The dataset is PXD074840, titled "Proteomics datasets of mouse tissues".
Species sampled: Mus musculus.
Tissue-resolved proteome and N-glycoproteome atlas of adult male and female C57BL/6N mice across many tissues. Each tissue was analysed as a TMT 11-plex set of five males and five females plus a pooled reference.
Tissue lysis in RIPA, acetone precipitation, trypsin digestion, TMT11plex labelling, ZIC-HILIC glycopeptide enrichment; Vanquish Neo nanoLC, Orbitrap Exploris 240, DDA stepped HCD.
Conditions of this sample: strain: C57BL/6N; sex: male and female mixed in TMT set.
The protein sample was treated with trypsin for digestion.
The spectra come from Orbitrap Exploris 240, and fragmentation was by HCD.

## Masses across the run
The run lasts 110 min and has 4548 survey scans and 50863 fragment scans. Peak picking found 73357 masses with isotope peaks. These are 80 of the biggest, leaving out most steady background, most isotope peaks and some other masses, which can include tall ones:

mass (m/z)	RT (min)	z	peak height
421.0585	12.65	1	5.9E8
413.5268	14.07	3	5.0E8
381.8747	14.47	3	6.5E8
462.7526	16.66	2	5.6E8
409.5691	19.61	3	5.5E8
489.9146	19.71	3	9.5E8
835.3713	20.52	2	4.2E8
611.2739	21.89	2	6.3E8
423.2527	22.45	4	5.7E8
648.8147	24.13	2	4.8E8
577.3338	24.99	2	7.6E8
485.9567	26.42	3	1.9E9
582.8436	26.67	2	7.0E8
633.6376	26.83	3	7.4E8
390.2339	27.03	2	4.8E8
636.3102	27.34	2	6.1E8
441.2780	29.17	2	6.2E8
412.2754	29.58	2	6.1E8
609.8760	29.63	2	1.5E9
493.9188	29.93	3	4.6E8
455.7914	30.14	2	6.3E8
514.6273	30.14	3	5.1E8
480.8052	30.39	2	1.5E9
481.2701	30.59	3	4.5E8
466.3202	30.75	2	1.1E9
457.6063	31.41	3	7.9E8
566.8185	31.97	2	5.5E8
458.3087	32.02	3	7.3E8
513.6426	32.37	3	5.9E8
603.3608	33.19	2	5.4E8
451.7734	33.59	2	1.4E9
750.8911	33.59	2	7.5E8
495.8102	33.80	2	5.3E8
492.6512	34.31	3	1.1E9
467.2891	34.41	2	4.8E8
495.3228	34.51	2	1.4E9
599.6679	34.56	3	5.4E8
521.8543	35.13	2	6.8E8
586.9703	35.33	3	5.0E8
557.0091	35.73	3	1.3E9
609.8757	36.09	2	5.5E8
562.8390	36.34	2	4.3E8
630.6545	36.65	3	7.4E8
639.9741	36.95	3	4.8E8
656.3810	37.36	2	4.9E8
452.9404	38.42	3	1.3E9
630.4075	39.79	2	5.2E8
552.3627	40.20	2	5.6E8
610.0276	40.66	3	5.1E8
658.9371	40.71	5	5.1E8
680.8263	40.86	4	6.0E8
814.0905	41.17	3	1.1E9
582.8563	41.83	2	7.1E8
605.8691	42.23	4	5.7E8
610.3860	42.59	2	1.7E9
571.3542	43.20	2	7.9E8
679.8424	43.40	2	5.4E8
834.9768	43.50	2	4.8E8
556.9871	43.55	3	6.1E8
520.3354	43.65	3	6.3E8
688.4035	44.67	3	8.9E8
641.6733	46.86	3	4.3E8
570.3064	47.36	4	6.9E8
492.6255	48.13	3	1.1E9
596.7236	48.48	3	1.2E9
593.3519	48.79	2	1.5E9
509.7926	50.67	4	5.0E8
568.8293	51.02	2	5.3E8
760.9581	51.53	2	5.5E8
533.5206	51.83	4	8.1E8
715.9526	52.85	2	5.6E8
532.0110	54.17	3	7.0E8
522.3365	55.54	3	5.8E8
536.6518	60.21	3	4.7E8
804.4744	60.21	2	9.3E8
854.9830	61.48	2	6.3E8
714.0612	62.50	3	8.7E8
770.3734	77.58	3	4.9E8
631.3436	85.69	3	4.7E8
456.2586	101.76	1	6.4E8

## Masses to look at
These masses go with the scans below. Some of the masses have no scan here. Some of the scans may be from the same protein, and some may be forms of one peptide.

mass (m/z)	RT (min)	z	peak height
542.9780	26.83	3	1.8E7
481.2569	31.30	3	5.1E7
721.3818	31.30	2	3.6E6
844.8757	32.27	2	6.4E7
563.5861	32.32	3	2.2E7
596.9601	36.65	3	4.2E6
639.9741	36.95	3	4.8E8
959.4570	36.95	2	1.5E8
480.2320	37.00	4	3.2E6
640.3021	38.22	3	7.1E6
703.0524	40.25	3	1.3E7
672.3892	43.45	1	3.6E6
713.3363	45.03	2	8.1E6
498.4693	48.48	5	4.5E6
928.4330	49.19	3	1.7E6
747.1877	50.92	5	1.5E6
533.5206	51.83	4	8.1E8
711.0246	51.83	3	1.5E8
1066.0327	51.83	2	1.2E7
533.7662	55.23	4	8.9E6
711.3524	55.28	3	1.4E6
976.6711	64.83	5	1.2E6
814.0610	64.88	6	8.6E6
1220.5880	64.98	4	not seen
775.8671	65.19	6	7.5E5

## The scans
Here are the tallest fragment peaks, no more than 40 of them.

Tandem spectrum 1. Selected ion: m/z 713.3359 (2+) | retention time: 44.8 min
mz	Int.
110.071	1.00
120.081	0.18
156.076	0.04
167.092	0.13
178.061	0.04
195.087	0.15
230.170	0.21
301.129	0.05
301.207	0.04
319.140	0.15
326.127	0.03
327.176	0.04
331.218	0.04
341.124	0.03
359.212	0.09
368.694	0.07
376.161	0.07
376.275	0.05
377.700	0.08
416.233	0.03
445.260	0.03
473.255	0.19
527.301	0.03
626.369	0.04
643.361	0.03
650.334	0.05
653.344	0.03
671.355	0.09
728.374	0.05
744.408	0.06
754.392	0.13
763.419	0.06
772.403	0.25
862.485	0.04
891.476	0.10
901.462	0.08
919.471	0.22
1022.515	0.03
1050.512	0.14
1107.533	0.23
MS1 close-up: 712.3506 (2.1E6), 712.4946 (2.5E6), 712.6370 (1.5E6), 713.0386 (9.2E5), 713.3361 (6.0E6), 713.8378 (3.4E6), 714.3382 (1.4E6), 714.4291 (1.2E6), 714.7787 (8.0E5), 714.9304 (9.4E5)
ID: [TMT6plex]-ENPTTFMGHY (confident, 99%)
Annotation:
110.071	Imm-H
772.403	b5
1107.533	b8
919.471	b6
230.170	cleaved tag
473.255	b2
120.081	Imm-F
319.140	y2
195.087	int GH
1050.512	b7
754.392	b5-H2O
167.092	int GH-CO
891.476	a6
359.212	b1
671.355	b4
901.462	b6-H2O
376.161	y3
744.408	a5
301.129	y2-H2O
331.218	a1
1022.515	a7
445.260	a2
643.361	a4
326.127	int MGH
653.344	b4-H2O

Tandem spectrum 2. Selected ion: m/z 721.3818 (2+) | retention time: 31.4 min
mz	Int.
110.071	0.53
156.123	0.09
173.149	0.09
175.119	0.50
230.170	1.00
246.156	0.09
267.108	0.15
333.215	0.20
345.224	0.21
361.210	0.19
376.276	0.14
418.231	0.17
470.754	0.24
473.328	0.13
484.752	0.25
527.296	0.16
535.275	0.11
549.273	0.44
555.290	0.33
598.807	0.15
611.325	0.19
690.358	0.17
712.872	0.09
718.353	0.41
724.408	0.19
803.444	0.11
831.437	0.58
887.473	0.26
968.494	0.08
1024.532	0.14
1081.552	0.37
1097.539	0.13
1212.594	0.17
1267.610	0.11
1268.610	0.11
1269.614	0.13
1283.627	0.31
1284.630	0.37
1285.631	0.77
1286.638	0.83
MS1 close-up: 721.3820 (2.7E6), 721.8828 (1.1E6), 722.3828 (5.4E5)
ID: [TMT6plex]-MGHYLHEVAR (confident, 99%)
Annotation:
230.170	cleaved tag
831.437	b5
110.071	Imm-H
175.119	y1
549.273	b7++
718.353	b4
1081.552	y9
555.290	b3
887.473	y7
484.752	b6++
345.224	y3
333.215	a1
724.408	y6
611.325	y5
361.210	b1
690.358	a4
418.231	b2
527.296	a3
598.807	b8++
267.108	int HE
1024.532	y8
1097.539	b7
803.444	a5
712.872	parent-NH3++
246.156	y2
968.494	b6

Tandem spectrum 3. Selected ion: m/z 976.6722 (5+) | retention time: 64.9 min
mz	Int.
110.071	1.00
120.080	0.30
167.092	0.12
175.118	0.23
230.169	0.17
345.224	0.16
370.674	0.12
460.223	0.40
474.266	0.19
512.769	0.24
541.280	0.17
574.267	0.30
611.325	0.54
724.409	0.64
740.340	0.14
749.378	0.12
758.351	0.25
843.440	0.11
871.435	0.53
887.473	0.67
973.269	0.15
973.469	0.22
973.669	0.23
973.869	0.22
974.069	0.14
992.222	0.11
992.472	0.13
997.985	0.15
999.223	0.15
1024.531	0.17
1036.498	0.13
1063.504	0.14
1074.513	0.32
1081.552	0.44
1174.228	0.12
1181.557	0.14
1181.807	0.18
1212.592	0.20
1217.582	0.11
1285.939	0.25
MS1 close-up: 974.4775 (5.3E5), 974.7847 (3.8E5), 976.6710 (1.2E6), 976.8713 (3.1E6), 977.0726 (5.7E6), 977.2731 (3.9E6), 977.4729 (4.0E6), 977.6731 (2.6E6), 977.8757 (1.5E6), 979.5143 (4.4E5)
Against scan 2, the neutral mass is about 3437.58 Da heavier. Shared peaks include that scan's y1, y3, y5, y6, y7, y8 and y9.
ID: [TMT6plex]-DDNPSLPPFERPEAEAMC[Carbamidomethyl]TSFK[TMT6plex]ENPTTFMGHYLHEVAR (confident, 99%)
Annotation:
110.071	Imm-H
887.473	y7
724.409	y6
611.325	y5
871.435	b6
1081.552	y9
460.223	b2
1074.513	b24+++
120.080	Imm-F
574.267	b3
758.351	b5
1285.939	b30+++
512.769	y8++
175.118	y1
973.669	parent-NH3^5 2nd isotope
973.869	parent-NH3^5 3rd isotope
973.469	parent-NH3^5 isotope
474.266	y4
230.169	cleaved tag
541.280	y9++
1024.531	y8
345.224	y3
997.985	b16++
973.269	parent-NH3^5
1063.504	b17++
740.340	b5-H2O
1036.498	b23+++
749.378	b11++
1174.228	b27+++
843.440	a6

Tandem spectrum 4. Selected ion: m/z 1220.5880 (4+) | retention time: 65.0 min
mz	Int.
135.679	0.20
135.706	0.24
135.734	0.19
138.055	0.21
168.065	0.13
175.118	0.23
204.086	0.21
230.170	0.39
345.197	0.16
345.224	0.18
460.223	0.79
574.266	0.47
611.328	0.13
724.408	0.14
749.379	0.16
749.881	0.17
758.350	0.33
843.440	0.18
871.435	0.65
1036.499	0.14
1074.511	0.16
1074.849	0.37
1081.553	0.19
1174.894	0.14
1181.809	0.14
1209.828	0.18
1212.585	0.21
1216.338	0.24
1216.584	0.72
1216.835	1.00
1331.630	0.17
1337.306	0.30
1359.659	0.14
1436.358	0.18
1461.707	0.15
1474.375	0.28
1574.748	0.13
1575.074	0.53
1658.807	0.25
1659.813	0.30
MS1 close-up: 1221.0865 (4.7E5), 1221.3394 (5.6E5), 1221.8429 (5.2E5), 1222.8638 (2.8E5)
Same neutral mass as scan 3, at another charge and at about the same time. Shared peaks include that scan's b11++, b23+++, b24+++, y1, y3, y5, y6 and y9.
ID: [TMT6plex]-DDNPSLPPFERPEAEAMC[Carbamidomethyl]TSFK[TMT6plex]ENPTTFMGHYLHEVAR (fairly confident, 90%)
Annotation:
1216.835	parent-NH3++++ 2nd isotope
460.223	b2
1216.584	parent-NH3++++ isotope
871.435	b6
574.266	b3
230.170	cleaved tag
1074.849	b24+++ isotope
758.350	b5
1659.813	y14 isotope
1658.807	y14
1216.338	parent-NH3++++
175.118	y1
1212.585	y10
1081.553	y9
345.224	y3
843.440	a6
749.881	b11++ isotope
1331.630	b31+++
1074.511	b24+++
345.197	b1
749.379	b11++
724.408	y6
1036.499	b23+++
1359.659	y11
611.328	y5

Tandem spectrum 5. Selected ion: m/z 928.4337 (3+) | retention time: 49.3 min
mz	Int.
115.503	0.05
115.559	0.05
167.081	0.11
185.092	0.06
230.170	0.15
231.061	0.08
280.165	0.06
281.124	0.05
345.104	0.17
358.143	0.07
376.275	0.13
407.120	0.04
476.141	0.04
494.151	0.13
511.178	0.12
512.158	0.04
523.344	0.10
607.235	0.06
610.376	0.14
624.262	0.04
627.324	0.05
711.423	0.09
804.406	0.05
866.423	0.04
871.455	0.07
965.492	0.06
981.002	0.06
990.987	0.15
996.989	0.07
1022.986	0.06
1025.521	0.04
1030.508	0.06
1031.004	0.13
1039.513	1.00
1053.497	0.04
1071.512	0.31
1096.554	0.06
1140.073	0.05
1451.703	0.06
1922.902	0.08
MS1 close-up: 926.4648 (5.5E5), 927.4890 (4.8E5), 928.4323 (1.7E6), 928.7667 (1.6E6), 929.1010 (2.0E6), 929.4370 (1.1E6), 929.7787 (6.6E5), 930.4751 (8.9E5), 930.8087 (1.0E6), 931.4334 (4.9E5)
ID: DDNPSLPPFERPEAEAM[Oxidation]C[Carbamidomethyl]TSFK[TMT6plex] (tentative, 55%); or DDNPSLPP[Oxidation]FERPEAEAMC[Carbamidomethyl]TSFK[TMT6plex] (doubtful, 15%); or DDNPSLPPFERP[Oxidation]EAEAMC[Carbamidomethyl]TSFK[TMT6plex] (doubtful, 15%)
These differ only in where the modification sits.
Annotation, assuming the first:
1039.513	y16-CH4SO++
1071.512	y16++
345.104	b3
990.987	y15-CH4SO++
230.170	cleaved tag
610.376	y3
376.275	y1
511.178	b5-H2O
523.344	y2
711.423	y4
231.061	b2
871.455	y5
1022.986	y15++
1451.703	y11-CH4SO
627.324	int PPFER
512.158	b5-NH3
1025.521	y7-CH4SO
624.262	b6-H2O

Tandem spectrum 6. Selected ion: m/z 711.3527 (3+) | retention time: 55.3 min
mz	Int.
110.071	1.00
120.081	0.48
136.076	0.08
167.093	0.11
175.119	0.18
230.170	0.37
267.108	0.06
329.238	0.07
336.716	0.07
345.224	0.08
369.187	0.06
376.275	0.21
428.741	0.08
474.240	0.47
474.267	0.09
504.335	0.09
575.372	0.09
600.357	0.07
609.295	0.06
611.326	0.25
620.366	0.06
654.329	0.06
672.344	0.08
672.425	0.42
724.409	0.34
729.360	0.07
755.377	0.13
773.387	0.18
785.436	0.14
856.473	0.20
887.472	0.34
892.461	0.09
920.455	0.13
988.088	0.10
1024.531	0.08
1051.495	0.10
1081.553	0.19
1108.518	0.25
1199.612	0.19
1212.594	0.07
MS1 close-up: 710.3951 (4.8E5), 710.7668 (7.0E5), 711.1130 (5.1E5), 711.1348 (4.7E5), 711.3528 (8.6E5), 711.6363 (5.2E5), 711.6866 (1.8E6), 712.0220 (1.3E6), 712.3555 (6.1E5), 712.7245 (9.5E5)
Against scan 2, the neutral mass is about 690.29 Da heavier. Shared peaks include that scan's y1, y3, y5, y6, y7, y8 and y9. Shifted by that mass: that scan's b1 to 1051.495 (b7 here), b2 to 1108.518 (b8 here).
ID: [TMT6plex]-EN[Deamidated]PTTFMGHYLHEVAR (confident, 98%)
Annotation:
110.071	Imm-H
120.081	Imm-F
474.240	b2
230.170	cleaved tag
724.409	y6
887.472	y7
1108.518	b8
611.326	y5
1081.553	y9
175.119	y1
773.387	b5
920.455	b6
755.377	b5-H2O
1051.495	b7
474.267	y4
892.461	a6
345.224	y3
1024.531	y8
136.076	Imm-Y
672.344	b4
1212.594	y10
654.329	b4-H2O
267.108	int HE

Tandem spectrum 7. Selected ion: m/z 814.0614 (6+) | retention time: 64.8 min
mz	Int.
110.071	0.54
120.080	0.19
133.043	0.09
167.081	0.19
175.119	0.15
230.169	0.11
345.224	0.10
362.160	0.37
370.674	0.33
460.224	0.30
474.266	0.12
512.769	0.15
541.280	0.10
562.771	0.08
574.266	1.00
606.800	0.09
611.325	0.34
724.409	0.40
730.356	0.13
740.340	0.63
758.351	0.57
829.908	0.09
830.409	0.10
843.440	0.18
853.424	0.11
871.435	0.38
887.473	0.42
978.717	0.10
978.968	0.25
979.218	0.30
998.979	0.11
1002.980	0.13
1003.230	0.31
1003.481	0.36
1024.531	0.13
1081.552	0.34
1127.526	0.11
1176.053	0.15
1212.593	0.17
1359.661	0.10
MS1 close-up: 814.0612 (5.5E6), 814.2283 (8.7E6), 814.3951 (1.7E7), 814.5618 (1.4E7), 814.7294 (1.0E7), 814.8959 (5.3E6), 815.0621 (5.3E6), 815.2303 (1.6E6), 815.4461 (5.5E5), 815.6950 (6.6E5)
The same neutral mass as scan 3, in a different charge state and at about the same time. The peaks in common include scan 3's y4, y5, y6, y7, y8, y8++, y9 and y9++.
ID: [TMT6plex]-DDNPSLPPFERPEAEAMC[Carbamidomethyl]TSFK[TMT6plex]ENPTTFMGHYLHEVAR (fairly confident, 90%)
Annotation:
574.266	b3
740.340	b5-H2O
758.351	b5
110.071	Imm-H
887.473	y7
724.409	y6
871.435	b6
1081.552	y9
611.325	y5
460.224	b2
120.080	Imm-F
843.440	a6
512.769	y8++
175.119	y1
1024.531	y8
730.356	a5
474.266	y4
230.169	cleaved tag
853.424	b6-H2O
345.224	y3
1359.661	y11
830.409	y14++ isotope
541.280	y9++
606.800	y10++
133.043	Imm-C(cam)
829.908	y14++

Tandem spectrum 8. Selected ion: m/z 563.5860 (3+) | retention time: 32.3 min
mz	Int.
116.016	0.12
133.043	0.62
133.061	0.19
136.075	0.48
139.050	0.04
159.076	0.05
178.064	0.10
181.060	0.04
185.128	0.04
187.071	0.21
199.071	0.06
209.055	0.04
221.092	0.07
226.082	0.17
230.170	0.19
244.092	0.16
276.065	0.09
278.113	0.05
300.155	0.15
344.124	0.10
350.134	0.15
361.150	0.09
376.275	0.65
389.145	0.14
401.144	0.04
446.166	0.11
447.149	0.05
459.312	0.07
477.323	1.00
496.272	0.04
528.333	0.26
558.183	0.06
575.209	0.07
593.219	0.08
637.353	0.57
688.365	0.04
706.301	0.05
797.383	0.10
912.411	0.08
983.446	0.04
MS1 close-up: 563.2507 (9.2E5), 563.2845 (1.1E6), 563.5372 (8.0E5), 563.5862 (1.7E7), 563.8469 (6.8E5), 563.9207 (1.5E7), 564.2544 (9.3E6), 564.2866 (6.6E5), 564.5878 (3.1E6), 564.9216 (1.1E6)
ID: ENYGELADC[Carbamidomethyl]C[Carbamidomethyl]TK[TMT6plex] (confident, 99%)
Annotation:
477.323	y2
376.275	y1
133.043	Imm-C(cam)
637.353	y3
136.075	Imm-Y
187.071	int GE
230.170	cleaved tag
226.082	b2-H2O
244.092	b2
350.134	int YGE
300.155	int GEL
389.145	b3-H2O
446.166	b4-H2O
797.383	y4
276.065	int DC[Carbamidomethyl]
912.411	y5
593.219	b5
575.209	b5-H2O
221.092	int YG
459.312	y2-H2O
159.076	int GE-CO
278.113	int NY
706.301	b6
447.149	b4-NH3
185.128	int LA
983.446	y6

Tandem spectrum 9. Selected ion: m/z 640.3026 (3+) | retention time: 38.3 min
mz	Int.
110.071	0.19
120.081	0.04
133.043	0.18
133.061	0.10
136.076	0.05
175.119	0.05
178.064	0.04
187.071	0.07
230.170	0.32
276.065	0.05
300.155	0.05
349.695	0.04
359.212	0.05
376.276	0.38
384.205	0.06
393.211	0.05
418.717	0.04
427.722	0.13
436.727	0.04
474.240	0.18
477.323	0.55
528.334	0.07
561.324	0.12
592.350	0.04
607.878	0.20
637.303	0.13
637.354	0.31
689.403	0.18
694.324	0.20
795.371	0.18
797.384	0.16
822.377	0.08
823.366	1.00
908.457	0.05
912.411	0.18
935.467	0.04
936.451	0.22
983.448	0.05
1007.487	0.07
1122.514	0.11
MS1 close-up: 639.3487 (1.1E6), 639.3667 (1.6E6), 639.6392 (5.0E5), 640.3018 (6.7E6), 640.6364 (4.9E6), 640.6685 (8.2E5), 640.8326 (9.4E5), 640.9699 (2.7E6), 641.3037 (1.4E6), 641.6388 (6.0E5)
Compared with scan 8, this peptide measures about 230.15 Da heavier. Shared peaks include that scan's y1, y2, y3, y4, y5 and y6. Shifted by that mass: scan 8's b2 to 474.240, b5 to 823.366, b6 to 936.451.
ID: [TMT6plex]-EN[Deamidated]YGELADC[Carbamidomethyl]C[Carbamidomethyl]TK[TMT6plex] (confident, 99%)
Annotation:
823.366	b5
477.323	y2
376.276	y1
230.170	cleaved tag
637.354	y3
936.451	b6
694.324	b4
795.371	a5
912.411	y5
133.043	Imm-C(cam)
474.240	b2
797.384	y4
637.303	b3
1122.514	b8
1007.487	b7
187.071	int GE
908.457	a6
983.448	y6
136.076	Imm-Y
359.212	b1
300.155	int GEL
276.065	int DC[Carbamidomethyl]

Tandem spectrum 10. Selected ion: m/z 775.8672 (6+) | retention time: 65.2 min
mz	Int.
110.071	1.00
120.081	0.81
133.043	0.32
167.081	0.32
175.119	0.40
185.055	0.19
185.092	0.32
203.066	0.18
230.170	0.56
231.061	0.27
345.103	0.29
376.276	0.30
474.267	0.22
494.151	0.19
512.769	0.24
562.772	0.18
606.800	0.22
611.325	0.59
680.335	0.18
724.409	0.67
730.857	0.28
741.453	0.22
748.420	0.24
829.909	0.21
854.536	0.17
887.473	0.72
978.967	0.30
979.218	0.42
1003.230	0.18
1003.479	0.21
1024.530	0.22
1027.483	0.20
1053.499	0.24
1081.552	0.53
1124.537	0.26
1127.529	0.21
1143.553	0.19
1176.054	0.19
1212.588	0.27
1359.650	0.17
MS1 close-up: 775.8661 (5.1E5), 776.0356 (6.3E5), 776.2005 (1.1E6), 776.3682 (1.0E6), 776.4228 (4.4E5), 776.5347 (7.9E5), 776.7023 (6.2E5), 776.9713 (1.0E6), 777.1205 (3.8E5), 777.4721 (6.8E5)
Compared with scan 4, the neutral mass is about 229.16 Da lighter. Shared peaks include scan 4's y1, y5, y6, y9, y10 and y11. Shifted by that mass: that scan's b2 to 231.061, b3 to 345.103.
ID: DDNPSLPPFERPEAEAMC[Carbamidomethyl]TSFK[TMT6plex]ENPTTFMGHYLHEVAR (fairly confident, 90%)
Annotation:
110.071	Imm-H
120.081	Imm-F
887.473	y7
724.409	y6
611.325	y5
230.170	cleaved tag
1081.552	y9
175.119	y1
133.043	Imm-C(cam)
167.081	int PS-H2O
185.092	int PS
345.103	b3
730.857	y12++
231.061	b2
1212.588	y10
512.769	y8++
748.420	int FK[TMT6plex]EN
474.267	y4
1024.530	y8
606.800	y10++
829.909	y14++
680.335	y11++
203.066	a2
1359.650	y11

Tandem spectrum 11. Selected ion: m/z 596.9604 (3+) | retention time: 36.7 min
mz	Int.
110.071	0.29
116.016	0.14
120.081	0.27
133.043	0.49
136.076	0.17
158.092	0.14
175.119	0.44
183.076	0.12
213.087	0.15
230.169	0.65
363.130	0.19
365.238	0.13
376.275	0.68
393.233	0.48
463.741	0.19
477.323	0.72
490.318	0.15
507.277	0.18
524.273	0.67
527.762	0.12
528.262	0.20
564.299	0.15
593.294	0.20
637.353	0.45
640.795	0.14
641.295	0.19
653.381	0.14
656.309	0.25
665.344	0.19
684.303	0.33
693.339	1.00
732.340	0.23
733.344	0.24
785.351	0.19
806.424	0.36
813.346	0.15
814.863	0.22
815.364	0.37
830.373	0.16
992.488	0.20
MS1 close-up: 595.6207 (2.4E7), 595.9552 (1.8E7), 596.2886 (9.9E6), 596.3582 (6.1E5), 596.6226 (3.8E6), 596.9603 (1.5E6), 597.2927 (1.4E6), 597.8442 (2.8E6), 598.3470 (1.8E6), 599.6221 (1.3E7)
Compared with scan 8, the neutral mass is about 100.12 Da heavier. The peaks in common include scan 8's y1, y2 and y3. Moved by the same mass: scan 8's b5 to 693.339 (b4 here), b6 to 806.424 (b5 here).
ID: [TMT6plex]-NYGELADC[Carbamidomethyl]C[Carbamidomethyl]TK[TMT6plex] (confident, 98%)
Annotation:
693.339	b4
477.323	y2
376.275	y1
230.169	cleaved tag
133.043	Imm-C(cam)
637.353	y3
806.424	b5
992.488	b7
665.344	a4
507.277	b2
136.076	Imm-Y
564.299	b3

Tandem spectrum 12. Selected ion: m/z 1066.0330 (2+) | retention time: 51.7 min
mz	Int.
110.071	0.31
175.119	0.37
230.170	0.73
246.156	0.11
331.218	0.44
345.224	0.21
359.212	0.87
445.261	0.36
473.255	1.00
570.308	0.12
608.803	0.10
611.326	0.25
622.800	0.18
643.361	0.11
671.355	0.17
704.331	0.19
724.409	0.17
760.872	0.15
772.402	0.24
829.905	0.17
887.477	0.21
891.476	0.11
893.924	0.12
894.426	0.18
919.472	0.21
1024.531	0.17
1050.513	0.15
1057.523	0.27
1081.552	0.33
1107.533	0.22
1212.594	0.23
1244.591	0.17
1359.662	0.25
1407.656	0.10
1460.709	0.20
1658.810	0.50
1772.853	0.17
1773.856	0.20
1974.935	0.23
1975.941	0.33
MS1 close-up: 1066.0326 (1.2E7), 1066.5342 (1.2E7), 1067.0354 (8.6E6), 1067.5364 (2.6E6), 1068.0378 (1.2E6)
Relative to scan 6, the neutral mass is about 0.98 Da lighter. Recurring here: that scan's y1, y3, y5, y6, y7, y8, y9 and y10. Shifted by that mass: that scan's b2 to 473.255, b4 to 671.355, b5 to 772.402, b6 to 919.472, b7 to 1050.513.
ID: [TMT6plex]-ENPTTFMGHYLHEVAR (confident, 99%)
Annotation:
473.255	b2
359.212	b1
230.170	cleaved tag
1658.810	y14
331.218	a1
175.119	y1
445.261	a2
1081.552	y9
110.071	Imm-H
1057.523	parent-NH3++
1359.662	y11
611.326	y5
772.402	b5
1212.594	y10
1107.533	b8
887.477	y7
345.224	y3
919.472	b6
1773.856	y15 isotope
1460.709	y12
704.331	b10++
894.426	b13++ isotope
622.800	b9++
1024.531	y8
671.355	b4
724.409	y6
829.905	y14++
1772.853	y15
1244.591	b9
1050.513	b7
760.872	b11++
893.924	b13++
570.308	b3
643.361	a4
246.156	y2
891.476	a6
1407.656	b10

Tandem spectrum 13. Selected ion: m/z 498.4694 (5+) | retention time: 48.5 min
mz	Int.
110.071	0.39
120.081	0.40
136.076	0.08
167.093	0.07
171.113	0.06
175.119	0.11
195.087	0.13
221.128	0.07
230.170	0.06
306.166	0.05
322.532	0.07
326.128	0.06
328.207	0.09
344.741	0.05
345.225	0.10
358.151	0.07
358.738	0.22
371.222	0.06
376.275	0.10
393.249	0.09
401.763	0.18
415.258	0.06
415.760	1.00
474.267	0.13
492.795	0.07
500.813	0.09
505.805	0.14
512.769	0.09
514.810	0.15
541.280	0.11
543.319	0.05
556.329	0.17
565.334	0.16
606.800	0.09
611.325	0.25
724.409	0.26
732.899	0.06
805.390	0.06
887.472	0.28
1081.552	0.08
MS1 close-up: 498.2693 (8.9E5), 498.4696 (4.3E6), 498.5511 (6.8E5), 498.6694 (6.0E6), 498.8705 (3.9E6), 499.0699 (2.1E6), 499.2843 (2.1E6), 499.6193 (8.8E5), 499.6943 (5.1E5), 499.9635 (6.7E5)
Compared with scan 12, this peptide measures about 357.26 Da heavier. Recurring here: that scan's y1, y3, y5, y6, y7 and y9.
ID: [TMT6plex]-K[TMT6plex]ENPTTFMGHYLHEVAR (confident, 99%)
Annotation:
415.760	b3++
120.081	Imm-F
110.071	Imm-H
887.472	y7
724.409	y6
611.325	y5
358.738	b2++
556.329	b6-H2O++
565.334	b6++
514.810	b5++
505.805	b5-H2O++
195.087	int GH
474.267	y4
175.119	y1
541.280	y9++
345.225	y3
606.800	y10++
512.769	y8++
1081.552	y9
136.076	Imm-Y
358.151	int GHY
167.093	int GH-CO
230.170	cleaved tag
326.128	int MGH
171.113	int VA
732.899	b9++
306.166	y5++

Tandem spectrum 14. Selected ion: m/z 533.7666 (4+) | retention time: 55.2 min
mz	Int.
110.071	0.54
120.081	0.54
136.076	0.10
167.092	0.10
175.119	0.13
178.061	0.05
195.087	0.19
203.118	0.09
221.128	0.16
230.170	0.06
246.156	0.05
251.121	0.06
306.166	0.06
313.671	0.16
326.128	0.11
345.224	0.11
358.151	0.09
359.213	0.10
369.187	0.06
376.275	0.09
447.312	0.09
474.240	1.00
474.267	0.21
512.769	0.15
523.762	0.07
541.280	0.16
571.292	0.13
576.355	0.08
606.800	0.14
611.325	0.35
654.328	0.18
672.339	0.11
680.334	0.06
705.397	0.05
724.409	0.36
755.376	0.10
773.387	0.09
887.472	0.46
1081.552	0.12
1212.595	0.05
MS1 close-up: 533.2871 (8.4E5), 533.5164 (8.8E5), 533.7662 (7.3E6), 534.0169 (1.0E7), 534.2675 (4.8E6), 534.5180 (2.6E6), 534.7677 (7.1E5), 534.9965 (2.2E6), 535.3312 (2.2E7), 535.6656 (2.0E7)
The same neutral mass as scan 6, at another charge and at about the same time. Recurring here: that scan's y1, y3, y4, y5, y6, y7, y9 and y10.
ID: [TMT6plex]-EN[Deamidated]PTTFMGHYLHEVAR (confident, 99%)
Annotation:
474.240	b2
110.071	Imm-H
120.081	Imm-F
887.472	y7
724.409	y6
611.325	y5
474.267	y4
195.087	int GH
654.328	b4-H2O
541.280	y9++
512.769	y8++
606.800	y10++
571.292	b3
175.119	y1
1081.552	y9
672.339	b4
345.224	y3
326.128	int MGH
755.376	b5-H2O
136.076	Imm-Y
359.213	b1
167.092	int GH-CO
773.387	b5
358.151	int GHY
306.166	y5++
230.170	cleaved tag
680.334	y11++
1212.595	y10
246.156	y2

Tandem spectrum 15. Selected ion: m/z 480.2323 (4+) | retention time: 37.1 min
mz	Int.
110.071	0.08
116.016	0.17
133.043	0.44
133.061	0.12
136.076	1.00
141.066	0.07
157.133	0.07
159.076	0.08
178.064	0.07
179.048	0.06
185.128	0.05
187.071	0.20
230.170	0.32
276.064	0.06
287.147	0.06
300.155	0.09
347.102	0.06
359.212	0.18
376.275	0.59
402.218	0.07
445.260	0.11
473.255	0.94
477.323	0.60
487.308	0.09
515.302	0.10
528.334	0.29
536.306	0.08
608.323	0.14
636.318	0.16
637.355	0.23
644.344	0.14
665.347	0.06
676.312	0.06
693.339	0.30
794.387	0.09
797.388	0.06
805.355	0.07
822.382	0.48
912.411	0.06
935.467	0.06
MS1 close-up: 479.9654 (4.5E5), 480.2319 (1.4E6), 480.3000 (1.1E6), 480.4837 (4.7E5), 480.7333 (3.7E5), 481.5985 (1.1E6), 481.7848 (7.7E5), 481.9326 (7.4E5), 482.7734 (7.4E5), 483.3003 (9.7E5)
Against scan 8, the neutral mass is about 229.16 Da heavier. The peaks in common include that scan's y1, y2, y3, y4 and y5. Shifted by that mass: that scan's b2 to 473.255, b5 to 822.382, b6 to 935.467.
ID: [TMT6plex]-ENYGELADC[Carbamidomethyl]C[Carbamidomethyl]TK[TMT6plex] (confident, 99%)
Annotation:
136.076	Imm-Y
473.255	b2
477.323	y2
376.275	y1
822.382	b5
133.043	Imm-C(cam)
230.170	cleaved tag
693.339	b4
637.355	y3
187.071	int GE
359.212	b1
636.318	b3
608.323	a3
445.260	a2
300.155	int GEL
794.387	a5
159.076	int GE-CO
157.133	int LA-CO
805.355	b5-NH3
912.411	y5
347.102	int ADC[Carbamidomethyl]
276.064	int DC[Carbamidomethyl]
797.388	y4
676.312	b4-NH3
665.347	a4
935.467	b6
185.128	int LA

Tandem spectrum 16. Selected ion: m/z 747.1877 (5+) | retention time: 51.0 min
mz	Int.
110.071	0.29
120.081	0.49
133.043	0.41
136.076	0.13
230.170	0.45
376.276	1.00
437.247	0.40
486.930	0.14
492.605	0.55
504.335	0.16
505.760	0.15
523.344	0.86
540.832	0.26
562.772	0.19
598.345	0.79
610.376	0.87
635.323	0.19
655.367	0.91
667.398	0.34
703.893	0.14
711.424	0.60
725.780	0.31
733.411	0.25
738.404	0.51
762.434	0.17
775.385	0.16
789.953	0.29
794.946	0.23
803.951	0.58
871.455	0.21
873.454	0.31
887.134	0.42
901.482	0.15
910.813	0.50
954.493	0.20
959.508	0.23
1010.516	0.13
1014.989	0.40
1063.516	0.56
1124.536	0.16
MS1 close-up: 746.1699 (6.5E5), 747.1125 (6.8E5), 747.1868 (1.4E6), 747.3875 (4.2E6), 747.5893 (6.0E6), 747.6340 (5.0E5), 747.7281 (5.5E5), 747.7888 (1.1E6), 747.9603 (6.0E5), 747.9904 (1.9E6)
ID: [TMT6plex]-LQHK[TMT6plex]DDNPSLPPFERPEAEAMC[Carbamidomethyl]TSFK[TMT6plex] (confident, 99%)
Annotation:
376.276	y1
655.367	b7++
610.376	y3
523.344	y2
598.345	b6++
711.424	y4
803.951	b10++
1063.516	y16++
738.404	b9-H2O++
910.813	b20+++
120.081	Imm-F
230.170	cleaved tag
887.134	b19+++
133.043	Imm-C(cam)
437.247	b7+++
1014.989	y15++
110.071	Imm-H
540.832	b5++
794.946	b10-H2O++
871.455	y5
954.493	b21+++
703.893	b8++

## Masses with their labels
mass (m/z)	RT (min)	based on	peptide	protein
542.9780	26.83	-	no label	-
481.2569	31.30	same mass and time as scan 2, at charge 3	[TMT6plex]-MGHYLHEVAR	Alb
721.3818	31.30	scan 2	[TMT6plex]-MGHYLHEVAR	Alb
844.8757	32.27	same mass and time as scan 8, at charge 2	ENYGELADC[Carbamidomethyl]C[Carbamidomethyl]TK[TMT6plex]	Alb
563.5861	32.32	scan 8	ENYGELADC[Carbamidomethyl]C[Carbamidomethyl]TK[TMT6plex]	Alb
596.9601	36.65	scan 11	[TMT6plex]-NYGELADC[Carbamidomethyl]C[Carbamidomethyl]TK[TMT6plex]	Alb
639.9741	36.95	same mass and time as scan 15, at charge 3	[TMT6plex]-ENYGELADC[Carbamidomethyl]C[Carbamidomethyl]TK[TMT6plex]	Alb
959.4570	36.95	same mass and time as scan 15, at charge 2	[TMT6plex]-ENYGELADC[Carbamidomethyl]C[Carbamidomethyl]TK[TMT6plex]	Alb
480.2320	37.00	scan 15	[TMT6plex]-ENYGELADC[Carbamidomethyl]C[Carbamidomethyl]TK[TMT6plex]	Alb
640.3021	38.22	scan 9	[TMT6plex]-EN[Deamidated]YGELADC[Carbamidomethyl]C[Carbamidomethyl]TK[TMT6plex]	Alb
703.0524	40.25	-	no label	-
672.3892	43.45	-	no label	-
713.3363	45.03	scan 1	[TMT6plex]-ENPTTFMGHY	Alb
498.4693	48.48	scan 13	[TMT6plex]-K[TMT6plex]ENPTTFMGHYLHEVAR	Alb
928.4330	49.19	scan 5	DDNPSLPPFERPEAEAM[Oxidation]C[Carbamidomethyl]TSFK[TMT6plex] (site uncertain)	Alb
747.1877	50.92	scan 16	[TMT6plex]-LQHK[TMT6plex]DDNPSLPPFERPEAEAMC[Carbamidomethyl]TSFK[TMT6plex]	Alb
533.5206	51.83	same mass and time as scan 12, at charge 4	[TMT6plex]-ENPTTFMGHYLHEVAR	Alb
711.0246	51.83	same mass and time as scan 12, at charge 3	[TMT6plex]-ENPTTFMGHYLHEVAR	Alb
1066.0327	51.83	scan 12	[TMT6plex]-ENPTTFMGHYLHEVAR	Alb
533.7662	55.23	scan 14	[TMT6plex]-EN[Deamidated]PTTFMGHYLHEVAR	Alb
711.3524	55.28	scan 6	[TMT6plex]-EN[Deamidated]PTTFMGHYLHEVAR	Alb
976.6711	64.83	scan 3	[TMT6plex]-DDNPSLPPFERPEAEAMC[Carbamidomethyl]TSFK[TMT6plex]ENPTTFMGHYLHEVAR	Alb
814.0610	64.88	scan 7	[TMT6plex]-DDNPSLPPFERPEAEAMC[Carbamidomethyl]TSFK[TMT6plex]ENPTTFMGHYLHEVAR	Alb
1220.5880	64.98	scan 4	[TMT6plex]-DDNPSLPPFERPEAEAMC[Carbamidomethyl]TSFK[TMT6plex]ENPTTFMGHYLHEVAR	Alb
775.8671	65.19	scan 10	DDNPSLPPFERPEAEAMC[Carbamidomethyl]TSFK[TMT6plex]ENPTTFMGHYLHEVAR	Alb

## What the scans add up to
- Scans 1, 2, 3, 4, 5, 6, 7, 8, 9, 10, 11, 12, 13, 14, 15 and 16: 9 peptides of Albumin (Alb, P07724). These scans cover residues 106-117 and 127-168 of its 608 residues.